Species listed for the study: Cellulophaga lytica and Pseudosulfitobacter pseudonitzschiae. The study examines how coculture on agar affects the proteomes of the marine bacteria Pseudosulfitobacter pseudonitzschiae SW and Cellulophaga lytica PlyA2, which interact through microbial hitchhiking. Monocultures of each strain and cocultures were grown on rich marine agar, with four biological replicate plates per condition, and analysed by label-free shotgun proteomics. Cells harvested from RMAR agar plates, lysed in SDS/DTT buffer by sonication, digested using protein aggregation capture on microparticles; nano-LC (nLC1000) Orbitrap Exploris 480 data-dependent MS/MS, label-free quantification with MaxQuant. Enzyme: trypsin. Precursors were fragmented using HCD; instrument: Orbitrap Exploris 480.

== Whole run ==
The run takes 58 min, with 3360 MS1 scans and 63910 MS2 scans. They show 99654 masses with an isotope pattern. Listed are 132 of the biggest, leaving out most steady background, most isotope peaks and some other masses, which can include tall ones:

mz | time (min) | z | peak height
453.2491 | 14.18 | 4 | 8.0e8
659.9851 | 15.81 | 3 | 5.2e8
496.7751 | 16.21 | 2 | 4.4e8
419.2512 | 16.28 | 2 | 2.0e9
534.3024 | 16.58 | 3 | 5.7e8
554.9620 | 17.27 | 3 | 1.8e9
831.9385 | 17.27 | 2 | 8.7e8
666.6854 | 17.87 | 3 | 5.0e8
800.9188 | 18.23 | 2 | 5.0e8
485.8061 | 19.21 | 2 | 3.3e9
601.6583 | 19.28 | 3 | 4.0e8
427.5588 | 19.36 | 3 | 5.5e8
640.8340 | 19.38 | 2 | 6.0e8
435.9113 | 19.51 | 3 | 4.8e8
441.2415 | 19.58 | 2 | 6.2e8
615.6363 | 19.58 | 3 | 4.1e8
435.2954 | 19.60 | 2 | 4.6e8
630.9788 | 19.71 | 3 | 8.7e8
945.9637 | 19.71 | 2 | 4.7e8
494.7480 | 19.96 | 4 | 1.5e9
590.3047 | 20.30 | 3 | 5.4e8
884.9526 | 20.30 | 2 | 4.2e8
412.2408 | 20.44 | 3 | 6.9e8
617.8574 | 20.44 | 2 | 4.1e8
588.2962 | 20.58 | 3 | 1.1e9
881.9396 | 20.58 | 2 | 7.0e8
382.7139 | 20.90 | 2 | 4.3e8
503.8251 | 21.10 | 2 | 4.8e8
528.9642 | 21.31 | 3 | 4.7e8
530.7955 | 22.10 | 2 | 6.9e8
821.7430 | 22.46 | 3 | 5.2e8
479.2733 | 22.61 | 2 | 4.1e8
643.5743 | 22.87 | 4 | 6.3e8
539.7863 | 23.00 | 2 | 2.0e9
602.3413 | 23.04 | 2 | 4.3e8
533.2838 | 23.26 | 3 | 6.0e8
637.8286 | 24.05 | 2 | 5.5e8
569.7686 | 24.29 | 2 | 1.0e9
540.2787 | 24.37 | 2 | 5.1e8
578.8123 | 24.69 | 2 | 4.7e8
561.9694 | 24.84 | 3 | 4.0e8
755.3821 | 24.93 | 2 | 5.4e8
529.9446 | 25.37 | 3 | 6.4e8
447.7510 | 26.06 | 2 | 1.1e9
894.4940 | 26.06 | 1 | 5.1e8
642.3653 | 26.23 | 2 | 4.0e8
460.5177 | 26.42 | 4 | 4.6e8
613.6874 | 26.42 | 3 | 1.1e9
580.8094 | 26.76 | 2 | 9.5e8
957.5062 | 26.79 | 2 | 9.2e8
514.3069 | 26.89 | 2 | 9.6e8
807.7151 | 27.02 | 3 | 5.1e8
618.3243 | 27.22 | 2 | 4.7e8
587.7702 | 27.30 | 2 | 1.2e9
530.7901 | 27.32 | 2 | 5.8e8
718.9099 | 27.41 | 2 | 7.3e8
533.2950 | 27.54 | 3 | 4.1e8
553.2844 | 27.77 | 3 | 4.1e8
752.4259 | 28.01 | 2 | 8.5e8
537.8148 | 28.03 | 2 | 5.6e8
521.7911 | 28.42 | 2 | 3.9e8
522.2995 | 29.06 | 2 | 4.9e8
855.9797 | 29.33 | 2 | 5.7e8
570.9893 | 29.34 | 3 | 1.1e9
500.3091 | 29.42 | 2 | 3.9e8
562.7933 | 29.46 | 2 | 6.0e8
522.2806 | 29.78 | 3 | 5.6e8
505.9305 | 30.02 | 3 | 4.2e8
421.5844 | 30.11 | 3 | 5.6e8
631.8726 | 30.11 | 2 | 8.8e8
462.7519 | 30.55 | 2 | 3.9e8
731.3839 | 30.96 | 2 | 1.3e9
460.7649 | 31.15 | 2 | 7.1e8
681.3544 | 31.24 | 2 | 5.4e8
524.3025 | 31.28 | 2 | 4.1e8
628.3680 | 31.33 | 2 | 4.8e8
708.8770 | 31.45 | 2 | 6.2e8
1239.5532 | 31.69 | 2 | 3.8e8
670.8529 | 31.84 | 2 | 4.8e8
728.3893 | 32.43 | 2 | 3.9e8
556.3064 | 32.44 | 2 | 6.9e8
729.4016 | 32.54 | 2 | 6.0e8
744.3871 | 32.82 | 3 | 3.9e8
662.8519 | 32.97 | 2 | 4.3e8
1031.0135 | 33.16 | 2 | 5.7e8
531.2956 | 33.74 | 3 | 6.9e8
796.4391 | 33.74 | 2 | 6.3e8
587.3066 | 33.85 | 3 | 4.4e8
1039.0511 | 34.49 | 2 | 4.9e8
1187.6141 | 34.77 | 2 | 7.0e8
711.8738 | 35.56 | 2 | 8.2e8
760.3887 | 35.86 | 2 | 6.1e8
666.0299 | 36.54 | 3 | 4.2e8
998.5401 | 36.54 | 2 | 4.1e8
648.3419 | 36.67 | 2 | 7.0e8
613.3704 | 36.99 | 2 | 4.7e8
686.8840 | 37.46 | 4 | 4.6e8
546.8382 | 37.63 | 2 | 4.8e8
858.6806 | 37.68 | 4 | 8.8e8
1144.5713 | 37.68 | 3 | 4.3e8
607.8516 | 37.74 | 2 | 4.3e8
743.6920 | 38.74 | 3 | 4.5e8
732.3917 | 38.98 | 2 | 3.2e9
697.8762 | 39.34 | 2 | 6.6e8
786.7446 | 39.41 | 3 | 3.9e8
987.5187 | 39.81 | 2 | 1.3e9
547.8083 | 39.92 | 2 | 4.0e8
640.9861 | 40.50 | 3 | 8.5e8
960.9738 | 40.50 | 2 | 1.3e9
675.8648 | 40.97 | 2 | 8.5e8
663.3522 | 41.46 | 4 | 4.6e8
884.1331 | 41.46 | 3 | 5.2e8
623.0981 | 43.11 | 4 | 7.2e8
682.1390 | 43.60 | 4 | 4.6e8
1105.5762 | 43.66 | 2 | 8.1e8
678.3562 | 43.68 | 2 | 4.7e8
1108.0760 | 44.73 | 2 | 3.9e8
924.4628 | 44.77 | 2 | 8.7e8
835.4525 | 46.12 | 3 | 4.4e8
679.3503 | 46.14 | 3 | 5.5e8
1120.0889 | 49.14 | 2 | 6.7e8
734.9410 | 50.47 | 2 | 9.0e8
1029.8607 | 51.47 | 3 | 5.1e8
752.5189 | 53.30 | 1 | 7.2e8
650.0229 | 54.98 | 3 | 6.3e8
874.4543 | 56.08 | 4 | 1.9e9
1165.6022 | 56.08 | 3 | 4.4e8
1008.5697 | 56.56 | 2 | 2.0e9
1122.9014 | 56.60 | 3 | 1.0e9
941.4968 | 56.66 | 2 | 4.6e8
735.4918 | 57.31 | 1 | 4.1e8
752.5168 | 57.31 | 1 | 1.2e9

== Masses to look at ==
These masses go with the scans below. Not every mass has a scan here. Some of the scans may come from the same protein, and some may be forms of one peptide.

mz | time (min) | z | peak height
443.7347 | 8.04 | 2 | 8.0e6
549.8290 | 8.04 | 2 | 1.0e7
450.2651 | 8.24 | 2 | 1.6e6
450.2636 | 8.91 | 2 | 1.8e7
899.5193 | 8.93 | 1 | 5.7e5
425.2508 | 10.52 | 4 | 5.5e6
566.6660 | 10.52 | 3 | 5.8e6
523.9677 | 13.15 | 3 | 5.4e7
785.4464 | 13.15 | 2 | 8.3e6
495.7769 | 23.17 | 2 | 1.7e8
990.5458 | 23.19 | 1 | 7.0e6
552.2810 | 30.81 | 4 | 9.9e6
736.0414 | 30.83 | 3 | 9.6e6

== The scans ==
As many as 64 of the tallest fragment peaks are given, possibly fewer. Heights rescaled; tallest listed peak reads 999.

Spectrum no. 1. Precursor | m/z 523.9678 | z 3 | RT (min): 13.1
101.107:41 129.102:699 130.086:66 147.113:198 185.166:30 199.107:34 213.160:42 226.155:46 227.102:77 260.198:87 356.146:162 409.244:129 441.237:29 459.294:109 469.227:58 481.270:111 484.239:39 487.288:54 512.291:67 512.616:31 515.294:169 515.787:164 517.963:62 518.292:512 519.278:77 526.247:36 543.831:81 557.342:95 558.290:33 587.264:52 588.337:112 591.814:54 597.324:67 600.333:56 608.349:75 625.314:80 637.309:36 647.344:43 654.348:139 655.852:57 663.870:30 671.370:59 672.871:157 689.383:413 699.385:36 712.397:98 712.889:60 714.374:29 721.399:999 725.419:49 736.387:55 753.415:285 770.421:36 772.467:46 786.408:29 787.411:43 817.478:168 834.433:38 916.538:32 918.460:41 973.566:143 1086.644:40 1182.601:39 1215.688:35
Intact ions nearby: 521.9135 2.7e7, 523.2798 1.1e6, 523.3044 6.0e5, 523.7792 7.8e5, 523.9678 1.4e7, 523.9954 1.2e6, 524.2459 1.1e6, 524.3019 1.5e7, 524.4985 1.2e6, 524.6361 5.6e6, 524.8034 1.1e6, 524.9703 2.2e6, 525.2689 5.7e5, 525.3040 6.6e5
Candidate peptides: {"KPEEIGVKTEAQIK": 0.99}
Fragment annotation:
* 147.113 = y1
* 260.198 = y2
* 459.294 = y4
* 588.337 = y5
* 689.383 = y6
* 817.478 = y7
* 409.244 = y7^2
* 916.538 = y8
* 973.566 = y9
* 487.288 = y9^2
* 1086.644 = y10
* 543.831 = y10^2
* 1215.688 = y11
* 608.349 = y11^2
* 672.871 = y12^2
* 721.399 = y13^2
* 481.270 = y13^3
* 226.155 = b2
* 484.239 = b4
* 597.324 = b5
* 654.348 = b6
* 753.415 = b7
* 591.814 = b11^2
* 655.852 = b12^2
* 712.397 = b13^2
* 129.102 = y1-18
* 130.086 = y1-17
* 671.370 = y6-18
* 663.870 = y12-18^2
* 712.889 = y13-17^2
* 736.387 = b7-17
* 647.344 = b12-17^2
* 101.107 = a1
* 725.419 = a7
* 517.963 = parent-18^3
* 518.292 = parent-17^3
* 199.107 = internal-PE-28
* 227.102 = internal-PE
* 356.146 = internal-PEE
* 469.227 = internal-PEEI

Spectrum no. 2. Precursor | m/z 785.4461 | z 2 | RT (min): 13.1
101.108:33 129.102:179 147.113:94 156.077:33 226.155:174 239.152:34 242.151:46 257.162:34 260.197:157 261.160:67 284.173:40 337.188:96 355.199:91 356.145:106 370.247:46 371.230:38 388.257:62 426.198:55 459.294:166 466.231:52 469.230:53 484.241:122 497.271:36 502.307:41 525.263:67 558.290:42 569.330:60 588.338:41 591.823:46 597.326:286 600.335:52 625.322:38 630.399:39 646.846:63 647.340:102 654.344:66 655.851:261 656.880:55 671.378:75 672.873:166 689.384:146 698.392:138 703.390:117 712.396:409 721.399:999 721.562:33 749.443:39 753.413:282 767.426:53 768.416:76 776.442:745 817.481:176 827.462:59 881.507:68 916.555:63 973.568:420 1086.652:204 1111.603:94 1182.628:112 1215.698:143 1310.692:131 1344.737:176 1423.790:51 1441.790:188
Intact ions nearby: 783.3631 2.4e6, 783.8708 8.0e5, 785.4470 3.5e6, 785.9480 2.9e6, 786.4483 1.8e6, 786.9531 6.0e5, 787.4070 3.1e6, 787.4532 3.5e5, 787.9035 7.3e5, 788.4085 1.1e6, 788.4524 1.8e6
The same neutral mass as scan 1, in a different charge state and at about the same time. Recurring here: that scan's y6, y7, y8, y9, y10, y11, y12^2 and y13^2.
Candidate peptides: {"KPEEIGVKTEAQIK": 0.99}
Fragment annotation:
* 147.113 = y1
* 260.197 = y2
* 388.257 = y3
* 459.294 = y4
* 588.338 = y5
* 689.384 = y6
* 817.481 = y7
* 916.555 = y8
* 973.568 = y9
* 1086.652 = y10
* 1215.698 = y11
* 1344.737 = y12
* 672.873 = y12^2
* 1441.790 = y13
* 721.399 = y13^2
* 226.155 = b2
* 355.199 = b3
* 484.241 = b4
* 597.326 = b5
* 654.344 = b6
* 753.413 = b7
* 881.507 = b8
* 1111.603 = b10
* 1182.628 = b11
* 591.823 = b11^2
* 1310.692 = b12
* 655.851 = b12^2
* 1423.790 = b13
* 712.396 = b13^2
* 129.102 = y1-18
* 370.247 = y3-18
* 371.230 = y3-17
* 671.378 = y6-18
* 337.188 = b3-18
* 466.231 = b4-18
* 646.846 = b12-18^2
* 647.340 = b12-17^2
* 703.390 = b13-18^2
* 101.108 = a1
* 569.330 = a5
* 776.442 = parent-18^2
* 242.151 = internal-QI
* 356.145 = internal-PEE
* 469.230 = internal-PEEI
* 625.322 = internal-PEEIGV

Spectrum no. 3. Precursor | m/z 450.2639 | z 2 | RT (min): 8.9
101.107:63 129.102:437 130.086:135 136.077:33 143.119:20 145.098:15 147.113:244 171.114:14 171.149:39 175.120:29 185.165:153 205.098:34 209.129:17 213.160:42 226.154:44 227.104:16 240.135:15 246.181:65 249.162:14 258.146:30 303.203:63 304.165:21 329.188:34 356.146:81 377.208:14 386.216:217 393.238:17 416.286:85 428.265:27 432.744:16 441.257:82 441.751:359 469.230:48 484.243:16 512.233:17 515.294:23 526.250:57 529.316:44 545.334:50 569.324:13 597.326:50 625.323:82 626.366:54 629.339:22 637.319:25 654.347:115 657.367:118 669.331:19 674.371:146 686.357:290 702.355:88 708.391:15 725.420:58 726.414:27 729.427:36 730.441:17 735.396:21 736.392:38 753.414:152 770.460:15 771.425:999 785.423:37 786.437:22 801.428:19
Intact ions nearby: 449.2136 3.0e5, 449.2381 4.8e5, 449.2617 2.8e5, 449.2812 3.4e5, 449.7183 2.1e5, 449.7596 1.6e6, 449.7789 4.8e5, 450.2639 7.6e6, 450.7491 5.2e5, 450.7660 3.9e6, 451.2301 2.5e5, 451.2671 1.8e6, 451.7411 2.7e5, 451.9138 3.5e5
Against scan 2, the neutral mass is about 670.36 Da lighter. Recurring here: scan 2's b2, b4, b5, b6, b7 and y1. Shifted by that mass, divided by the ion's charge: that scan's b13^2 to 377.208 (b7^2 here), y9 to 303.203 (y3 here), y10 to 416.286 (y4 here), y11 to 545.334 (y5 here), y12 to 674.371 (y6 here).
Candidate peptides: {"KPEEIGVK": 0.99}
Fragment annotation:
* 147.113 = y1
* 246.181 = y2
* 303.203 = y3
* 416.286 = y4
* 545.334 = y5
* 674.371 = y6
* 771.425 = y7
* 386.216 = y7^2
* 226.154 = b2
* 484.243 = b4
* 597.326 = b5
* 654.347 = b6
* 753.414 = b7
* 377.208 = b7^2
* 129.102 = y1-18
* 130.086 = y1-17
* 209.129 = b2-17
* 637.319 = b6-17
* 735.396 = b7-18
* 736.392 = b7-17
* 101.107 = a1
* 725.420 = a7
* 441.257 = parent-18^2
* 441.751 = parent-17^2
* 143.119 = internal-IG-28
* 171.114 = internal-IG
* 227.104 = internal-PE
* 356.146 = internal-PEE
* 469.230 = internal-PEEI
* 526.250 = internal-PEEIG
* 625.323 = internal-PEEIGV
Probably co-isolated: LVGNSPGVR [z=2] - y1 175.120, b2 213.160, y5 515.294, y6 629.339, y7 686.357, y8 785.423

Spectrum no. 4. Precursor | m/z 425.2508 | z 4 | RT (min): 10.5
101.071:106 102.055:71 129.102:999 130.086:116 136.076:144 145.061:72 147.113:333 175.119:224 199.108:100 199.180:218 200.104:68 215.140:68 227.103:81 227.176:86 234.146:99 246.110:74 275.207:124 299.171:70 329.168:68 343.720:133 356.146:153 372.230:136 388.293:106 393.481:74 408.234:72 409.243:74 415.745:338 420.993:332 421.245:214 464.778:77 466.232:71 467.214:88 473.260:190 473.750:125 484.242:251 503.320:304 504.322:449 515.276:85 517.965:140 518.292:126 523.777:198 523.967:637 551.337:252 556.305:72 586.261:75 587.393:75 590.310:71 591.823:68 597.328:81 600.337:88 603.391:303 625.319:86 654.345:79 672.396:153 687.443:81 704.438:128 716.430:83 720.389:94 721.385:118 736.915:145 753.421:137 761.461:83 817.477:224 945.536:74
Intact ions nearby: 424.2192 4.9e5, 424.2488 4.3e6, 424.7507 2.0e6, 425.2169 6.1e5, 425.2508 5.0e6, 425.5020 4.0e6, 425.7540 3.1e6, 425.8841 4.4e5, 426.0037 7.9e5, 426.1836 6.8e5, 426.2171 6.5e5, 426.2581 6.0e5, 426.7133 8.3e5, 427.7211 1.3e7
Relative to scan 1, this peptide measures about 128.09 Da heavier. Recurring here: scan 1's b4, b5, b6, b7, b11^2 and y1. Moved by the same mass, divided by the ion's charge: scan 1's y2 to 388.293 (y3 here), y4 to 587.393 (y5 here), y5 to 716.430 (y6 here), y6 to 817.477 (y7 here), y9^2 to 551.337 (y10^2 here).
Candidate peptides: {"KPEEIGVKTEAQIKK": 0.99}
Fragment annotation:
* 147.113 = y1
* 275.207 = y2
* 388.293 = y3
* 587.393 = y5
* 716.430 = y6
* 817.477 = y7
* 409.243 = y7^2
* 551.337 = y10^2
* 672.396 = y12^2
* 736.915 = y13^2
* 523.967 = y14^3
* 484.242 = b4
* 597.328 = b5
* 299.171 = b5^2
* 654.345 = b6
* 753.421 = b7
* 556.305 = b10^2
* 591.823 = b11^2
* 517.965 = b14^3
* 129.102 = y1-18
* 130.086 = y1-17
* 464.778 = y8-17^2
* 466.232 = b4-18
* 467.214 = b4-17
* 420.993 = parent-17^4
* 356.146 = internal-PEE
* 625.319 = internal-PEEIGV
* 101.071 = imm. Q
* 102.055 = imm. E
* 421.245 = parent-17^4+i

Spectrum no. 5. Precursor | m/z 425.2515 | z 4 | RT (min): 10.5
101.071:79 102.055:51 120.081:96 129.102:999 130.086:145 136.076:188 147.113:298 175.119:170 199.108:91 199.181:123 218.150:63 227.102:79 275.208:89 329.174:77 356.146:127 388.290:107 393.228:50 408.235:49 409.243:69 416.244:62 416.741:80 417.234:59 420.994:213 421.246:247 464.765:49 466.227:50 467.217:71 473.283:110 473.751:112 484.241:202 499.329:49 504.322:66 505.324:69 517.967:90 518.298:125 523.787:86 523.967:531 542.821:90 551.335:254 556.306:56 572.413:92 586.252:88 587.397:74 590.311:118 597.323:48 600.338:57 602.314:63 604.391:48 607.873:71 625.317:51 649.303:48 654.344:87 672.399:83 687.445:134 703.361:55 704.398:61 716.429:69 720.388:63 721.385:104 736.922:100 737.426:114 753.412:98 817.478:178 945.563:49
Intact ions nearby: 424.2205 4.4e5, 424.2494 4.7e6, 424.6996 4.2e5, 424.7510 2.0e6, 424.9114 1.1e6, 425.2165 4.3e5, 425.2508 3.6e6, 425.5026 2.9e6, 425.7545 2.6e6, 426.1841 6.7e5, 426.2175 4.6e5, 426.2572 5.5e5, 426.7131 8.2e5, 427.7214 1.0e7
Same precursor as scan 4 and at about the same time. Shared peaks include that scan's y5, y6, y7, y7^2, y10^2, y12^2, y13^2 and y14^3.
Candidate peptides: {"KPEEIGVKTEAQIKK": 0.99}
Fragment annotation:
* 147.113 = y1
* 275.208 = y2
* 388.290 = y3
* 587.397 = y5
* 716.429 = y6
* 817.478 = y7
* 409.243 = y7^2
* 945.563 = y8
* 473.283 = y8^2
* 551.335 = y10^2
* 607.873 = y11^2
* 672.399 = y12^2
* 736.922 = y13^2
* 523.967 = y14^3
* 393.228 = y14^4
* 484.241 = b4
* 597.323 = b5
* 654.344 = b6
* 753.412 = b7
* 556.306 = b10^2
* 517.967 = b14^3
* 129.102 = y1-18
* 130.086 = y1-17
* 499.329 = y4-17
* 542.821 = y10-17^2
* 466.227 = b4-18
* 467.217 = b4-17
* 420.994 = parent-17^4
* 199.108 = internal-PE-28
* 227.102 = internal-PE
* 356.146 = internal-PEE
* 625.317 = internal-PEEIGV
* 101.071 = imm. Q
* 102.055 = imm. E
* 421.246 = parent-17^4+i
* 518.298 = b14^3+i
* 737.426 = y13^2+i

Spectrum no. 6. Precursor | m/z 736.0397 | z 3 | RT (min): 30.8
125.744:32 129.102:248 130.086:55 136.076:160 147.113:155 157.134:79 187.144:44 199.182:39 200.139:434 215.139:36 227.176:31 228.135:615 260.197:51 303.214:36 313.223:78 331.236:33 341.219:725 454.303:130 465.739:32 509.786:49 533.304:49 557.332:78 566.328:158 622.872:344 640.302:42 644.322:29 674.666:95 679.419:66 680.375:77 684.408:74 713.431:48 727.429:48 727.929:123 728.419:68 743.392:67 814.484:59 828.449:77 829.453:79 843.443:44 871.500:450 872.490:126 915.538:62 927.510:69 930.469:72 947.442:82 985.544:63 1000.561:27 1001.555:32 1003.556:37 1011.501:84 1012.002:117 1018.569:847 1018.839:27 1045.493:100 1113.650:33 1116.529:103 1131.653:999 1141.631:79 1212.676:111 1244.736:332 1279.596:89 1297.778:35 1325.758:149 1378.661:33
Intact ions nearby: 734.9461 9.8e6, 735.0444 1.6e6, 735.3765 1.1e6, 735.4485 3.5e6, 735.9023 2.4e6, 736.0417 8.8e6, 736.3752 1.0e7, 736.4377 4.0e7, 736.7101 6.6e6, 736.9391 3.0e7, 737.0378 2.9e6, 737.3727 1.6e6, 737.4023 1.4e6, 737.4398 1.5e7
Candidate peptides: {"AIKSGELEVYADSYFTEKR": 0.90}
Fragment annotation:
* 303.214 = y2
* 533.304 = y4
* 680.375 = y5
* 843.443 = y6
* 930.469 = y7
* 465.739 = y7^2
* 1045.493 = y8
* 1116.529 = y9
* 1279.596 = y10
* 640.302 = y10^2
* 1378.661 = y11
* 947.442 = y16^2
* 1011.501 = y17^2
* 674.666 = y17^3
* 313.223 = b3
* 828.449 = b8
* 927.510 = b9
* 157.134 = a2
* 136.076 = imm. Y
* 829.453 = b8+i
* 1012.002 = y17^2+i
Probably co-isolated: NLIIFGTRPEAIK [z=2] - y1 147.113, b2 228.135, y2 260.197, y3 331.236, b3 341.219, b4 454.303, y5 557.332, y6 713.431, y8 871.500, b8 915.538, y9 1018.569, y10 1131.653, b10 1141.631, b11 1212.676, y11 1244.736, b12 1325.758

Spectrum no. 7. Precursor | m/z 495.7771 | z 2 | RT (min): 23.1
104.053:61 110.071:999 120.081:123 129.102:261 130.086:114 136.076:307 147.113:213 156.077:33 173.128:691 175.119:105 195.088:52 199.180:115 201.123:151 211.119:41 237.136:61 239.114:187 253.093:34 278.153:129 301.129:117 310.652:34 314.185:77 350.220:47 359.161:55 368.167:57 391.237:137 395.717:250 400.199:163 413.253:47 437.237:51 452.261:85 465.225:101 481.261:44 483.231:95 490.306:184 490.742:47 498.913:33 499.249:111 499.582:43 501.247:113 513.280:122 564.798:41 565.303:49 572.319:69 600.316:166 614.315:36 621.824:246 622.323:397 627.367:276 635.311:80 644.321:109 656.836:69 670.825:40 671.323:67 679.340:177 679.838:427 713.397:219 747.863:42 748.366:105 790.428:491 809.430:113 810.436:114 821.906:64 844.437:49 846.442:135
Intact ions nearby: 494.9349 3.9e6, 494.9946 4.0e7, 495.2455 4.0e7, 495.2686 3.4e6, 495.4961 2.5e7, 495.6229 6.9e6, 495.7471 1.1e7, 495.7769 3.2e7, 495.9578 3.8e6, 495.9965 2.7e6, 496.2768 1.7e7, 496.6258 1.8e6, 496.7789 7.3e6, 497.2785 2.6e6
Candidate peptides: {"SLYHVLMK": 0.99}
Fragment annotation:
* 147.113 = y1
* 278.153 = y2
* 391.237 = y3
* 490.306 = y4
* 627.367 = y5
* 314.185 = y5^2
* 790.428 = y6
* 395.717 = y6^2
* 452.261 = y7^2
* 201.123 = b2
* 501.247 = b4
* 600.316 = b5
* 713.397 = b6
* 844.437 = b7
* 129.102 = y1-18
* 130.086 = y1-17
* 483.231 = b4-18
* 173.128 = a2
* 572.319 = a5
* 237.136 = internal-HV
* 301.129 = internal-YH
* 350.220 = internal-HVL
* 400.199 = internal-YHV
* 481.261 = internal-HVLM
* 513.280 = internal-LYHV
* 104.053 = imm. M
* 110.071 = imm. H
* 136.076 = imm. Y

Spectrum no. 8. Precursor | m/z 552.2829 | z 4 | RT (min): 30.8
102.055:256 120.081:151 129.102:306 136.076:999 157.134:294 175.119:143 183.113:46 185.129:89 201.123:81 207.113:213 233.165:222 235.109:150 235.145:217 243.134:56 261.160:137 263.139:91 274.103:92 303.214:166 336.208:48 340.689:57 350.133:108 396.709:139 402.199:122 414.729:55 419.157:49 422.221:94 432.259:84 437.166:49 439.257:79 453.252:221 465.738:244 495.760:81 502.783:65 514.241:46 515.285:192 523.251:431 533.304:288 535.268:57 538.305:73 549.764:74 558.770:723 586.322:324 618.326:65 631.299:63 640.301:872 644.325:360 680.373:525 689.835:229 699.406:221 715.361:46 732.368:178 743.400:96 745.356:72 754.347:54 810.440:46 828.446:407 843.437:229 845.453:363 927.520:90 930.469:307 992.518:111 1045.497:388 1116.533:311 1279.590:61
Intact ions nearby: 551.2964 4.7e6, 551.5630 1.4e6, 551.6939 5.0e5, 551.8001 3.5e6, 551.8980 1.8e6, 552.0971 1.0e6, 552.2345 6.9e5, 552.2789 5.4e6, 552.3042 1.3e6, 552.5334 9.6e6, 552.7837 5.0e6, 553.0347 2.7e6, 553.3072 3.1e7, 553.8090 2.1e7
The same neutral mass as scan 6, at another charge and at about the same time. Shared peaks include scan 6's y5, y6, y7, y7^2, y8, y9, y10 and y10^2.
Candidate peptides: {"AIKSGELEVYADSYFTEKR": 0.99}
Fragment annotation:
* 175.119 = y1
* 303.214 = y2
* 432.259 = y3
* 533.304 = y4
* 680.373 = y5
* 340.689 = y5^2
* 843.437 = y6
* 422.221 = y6^2
* 930.469 = y7
* 465.738 = y7^2
* 1045.497 = y8
* 523.251 = y8^2
* 1116.533 = y9
* 558.770 = y9^2
* 1279.590 = y10
* 640.301 = y10^2
* 689.835 = y11^2
* 185.129 = b2
* 586.322 = b6
* 699.406 = b7
* 828.446 = b8
* 414.729 = b8^2
* 927.520 = b9
* 514.241 = y8-18^2
* 549.764 = y9-18^2
* 631.299 = y10-18^2
* 745.356 = y12-18^2
* 810.440 = b8-18
* 157.134 = a2
* 207.113 = internal-YA-28
* 235.109 = internal-YA
* 235.145 = internal-VY-28
* 243.134 = internal-EL
* 263.139 = internal-VY
* 274.103 = internal-SGE
* 350.133 = internal-YAD
* 402.199 = internal-KSGE
* 437.166 = internal-YADS
* 102.055 = imm. E
* 120.081 = imm. F
* 136.076 = imm. Y

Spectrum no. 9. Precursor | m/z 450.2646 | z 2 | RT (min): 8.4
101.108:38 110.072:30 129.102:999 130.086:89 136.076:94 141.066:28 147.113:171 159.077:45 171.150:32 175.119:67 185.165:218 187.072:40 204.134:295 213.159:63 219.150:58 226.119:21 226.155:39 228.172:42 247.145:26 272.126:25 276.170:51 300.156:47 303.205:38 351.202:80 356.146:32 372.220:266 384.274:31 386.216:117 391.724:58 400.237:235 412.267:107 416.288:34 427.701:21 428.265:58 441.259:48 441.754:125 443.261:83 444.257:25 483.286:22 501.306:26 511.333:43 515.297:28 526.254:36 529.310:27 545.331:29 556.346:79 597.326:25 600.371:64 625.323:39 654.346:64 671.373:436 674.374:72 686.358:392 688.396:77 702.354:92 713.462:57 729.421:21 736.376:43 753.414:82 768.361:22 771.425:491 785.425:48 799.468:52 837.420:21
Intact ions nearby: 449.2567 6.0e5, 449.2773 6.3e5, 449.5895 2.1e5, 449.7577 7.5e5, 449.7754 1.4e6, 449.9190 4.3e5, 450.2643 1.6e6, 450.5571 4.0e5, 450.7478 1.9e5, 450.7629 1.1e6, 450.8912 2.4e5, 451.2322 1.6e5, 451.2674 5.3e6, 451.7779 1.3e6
Same precursor as scan 3. The peaks in common include that scan's b7, y1, y3, y4, y5, y6, y7 and y7^2.
Candidate peptides: {"KPEEIGVK": 0.99}
Fragment annotation:
* 147.113 = y1
* 303.205 = y3
* 416.288 = y4
* 545.331 = y5
* 674.374 = y6
* 771.425 = y7
* 386.216 = y7^2
* 226.155 = b2
* 597.326 = b5
* 654.346 = b6
* 753.414 = b7
* 129.102 = y1-18
* 130.086 = y1-17
* 228.172 = y2-18
* 101.108 = a1
* 441.259 = parent-18^2
* 441.754 = parent-17^2
* 300.156 = internal-EIG
* 356.146 = internal-PEE
* 526.254 = internal-PEEIG
* 625.323 = internal-PEEIGV

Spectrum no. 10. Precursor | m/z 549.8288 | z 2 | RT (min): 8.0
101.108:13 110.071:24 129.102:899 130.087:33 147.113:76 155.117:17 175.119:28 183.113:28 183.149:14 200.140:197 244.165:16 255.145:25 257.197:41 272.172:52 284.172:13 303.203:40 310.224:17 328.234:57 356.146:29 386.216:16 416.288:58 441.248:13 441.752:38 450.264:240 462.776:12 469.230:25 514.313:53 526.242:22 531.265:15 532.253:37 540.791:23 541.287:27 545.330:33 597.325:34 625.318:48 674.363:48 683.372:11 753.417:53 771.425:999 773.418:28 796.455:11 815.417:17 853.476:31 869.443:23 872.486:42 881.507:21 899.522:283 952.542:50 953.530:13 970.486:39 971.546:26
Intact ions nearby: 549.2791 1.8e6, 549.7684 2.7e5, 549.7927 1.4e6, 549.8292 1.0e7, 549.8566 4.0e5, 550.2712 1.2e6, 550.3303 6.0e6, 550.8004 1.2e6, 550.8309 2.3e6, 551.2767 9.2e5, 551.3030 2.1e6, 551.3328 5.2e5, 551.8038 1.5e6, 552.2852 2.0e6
Against scan 9, this peptide measures about 199.13 Da heavier. Shared peaks include scan 9's y1, y3, y4, y5, y7 and y7^2. Moved by the same mass: scan 9's b5 to 796.455 (b7 here), b6 to 853.476 (b8 here), b7 to 952.542 (b9 here).
Candidate peptides: {"AKKPEEIGVK": 0.99}
Fragment annotation:
* 147.113 = y1
* 303.203 = y3
* 416.288 = y4
* 545.330 = y5
* 771.425 = y7
* 386.216 = y7^2
* 899.522 = y8
* 450.264 = y8^2
* 514.313 = y9^2
* 200.140 = b2
* 328.234 = b3
* 683.372 = b6
* 796.455 = b7
* 853.476 = b8
* 952.542 = b9
* 129.102 = y1-18
* 130.087 = y1-17
* 753.417 = y7-18
* 881.507 = y8-18
* 441.752 = y8-17^2
* 183.113 = b2-17
* 310.224 = b3-18
* 257.197 = internal-KK
* 356.146 = internal-PEE
* 469.230 = internal-PEEI
* 625.318 = internal-PEEIGV
* 101.108 = imm. K

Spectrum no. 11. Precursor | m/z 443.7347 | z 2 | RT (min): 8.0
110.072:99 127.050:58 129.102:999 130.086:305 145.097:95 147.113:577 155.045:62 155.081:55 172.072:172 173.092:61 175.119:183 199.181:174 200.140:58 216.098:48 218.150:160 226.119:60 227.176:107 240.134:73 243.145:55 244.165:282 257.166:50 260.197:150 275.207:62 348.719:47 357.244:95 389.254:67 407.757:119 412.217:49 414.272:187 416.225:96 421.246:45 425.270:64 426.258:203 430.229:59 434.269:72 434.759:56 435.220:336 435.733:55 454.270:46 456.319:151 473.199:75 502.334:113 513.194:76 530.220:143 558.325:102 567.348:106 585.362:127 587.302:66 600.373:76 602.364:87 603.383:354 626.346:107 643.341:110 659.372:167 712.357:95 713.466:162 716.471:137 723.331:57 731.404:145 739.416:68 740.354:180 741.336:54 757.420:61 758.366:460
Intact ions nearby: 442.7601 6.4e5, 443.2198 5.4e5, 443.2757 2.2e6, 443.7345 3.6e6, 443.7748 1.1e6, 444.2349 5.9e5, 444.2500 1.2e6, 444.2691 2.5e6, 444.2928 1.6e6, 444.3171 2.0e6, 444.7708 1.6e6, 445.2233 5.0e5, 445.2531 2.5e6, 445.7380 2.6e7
Candidate peptides: {"KDNDGPLK": 0.99}
Fragment annotation:
* 147.113 = y1
* 260.197 = y2
* 414.272 = y4
* 643.341 = y6
* 758.366 = y7
* 473.199 = b4
* 530.220 = b5
* 740.354 = b7
* 129.102 = y1-18
* 130.086 = y1-17
* 741.336 = y7-17
* 226.119 = b2-18
* 513.194 = b5-17
* 723.331 = b7-17
* 712.357 = a7
* 435.220 = parent-17^2
Probably co-isolated: ATKEPVIK [z=2] - b2 173.092, b4 430.229, y4 456.319, y5 585.362, b6 626.346

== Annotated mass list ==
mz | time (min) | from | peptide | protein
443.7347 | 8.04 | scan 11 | KDNDGPLK | Gliding motility associated protein GldN (F0RCB1)
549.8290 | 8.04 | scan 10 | AKKPEEIGVK | Gliding motility associated protein GldN (F0RCB1)
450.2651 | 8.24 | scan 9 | KPEEIGVK | Gliding motility associated protein GldN (F0RCB1)
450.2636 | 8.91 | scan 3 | KPEEIGVK | Gliding motility associated protein GldN (F0RCB1)
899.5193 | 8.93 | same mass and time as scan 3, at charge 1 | KPEEIGVK | Gliding motility associated protein GldN (F0RCB1)
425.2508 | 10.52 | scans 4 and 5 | KPEEIGVKTEAQIKK | Gliding motility associated protein GldN (F0RCB1)
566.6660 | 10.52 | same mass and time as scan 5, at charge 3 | KPEEIGVKTEAQIKK | Gliding motility associated protein GldN (F0RCB1)
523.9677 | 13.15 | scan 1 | KPEEIGVKTEAQIK | Gliding motility associated protein GldN (F0RCB1)
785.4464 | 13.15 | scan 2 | KPEEIGVKTEAQIK | Gliding motility associated protein GldN (F0RCB1)
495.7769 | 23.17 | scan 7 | SLYHVLMK | Gliding motility associated protein GldN (F0RCB1)
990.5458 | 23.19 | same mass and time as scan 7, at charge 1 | SLYHVLMK | Gliding motility associated protein GldN (F0RCB1)
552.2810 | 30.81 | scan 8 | AIKSGELEVYADSYFTEKR | Gliding motility associated protein GldN (F0RCB1)
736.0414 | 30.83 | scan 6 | AIKSGELEVYADSYFTEKR | Gliding motility associated protein GldN (F0RCB1)

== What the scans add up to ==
- Scans 1, 2, 3, 4, 5, 6, 7, 8, 9, 10 and 11: 7 peptides of Gliding motility associated protein GldN (Celly_0756, F0RCB1). These scans cover residues 29-52 and 96-122 of its 300 residues.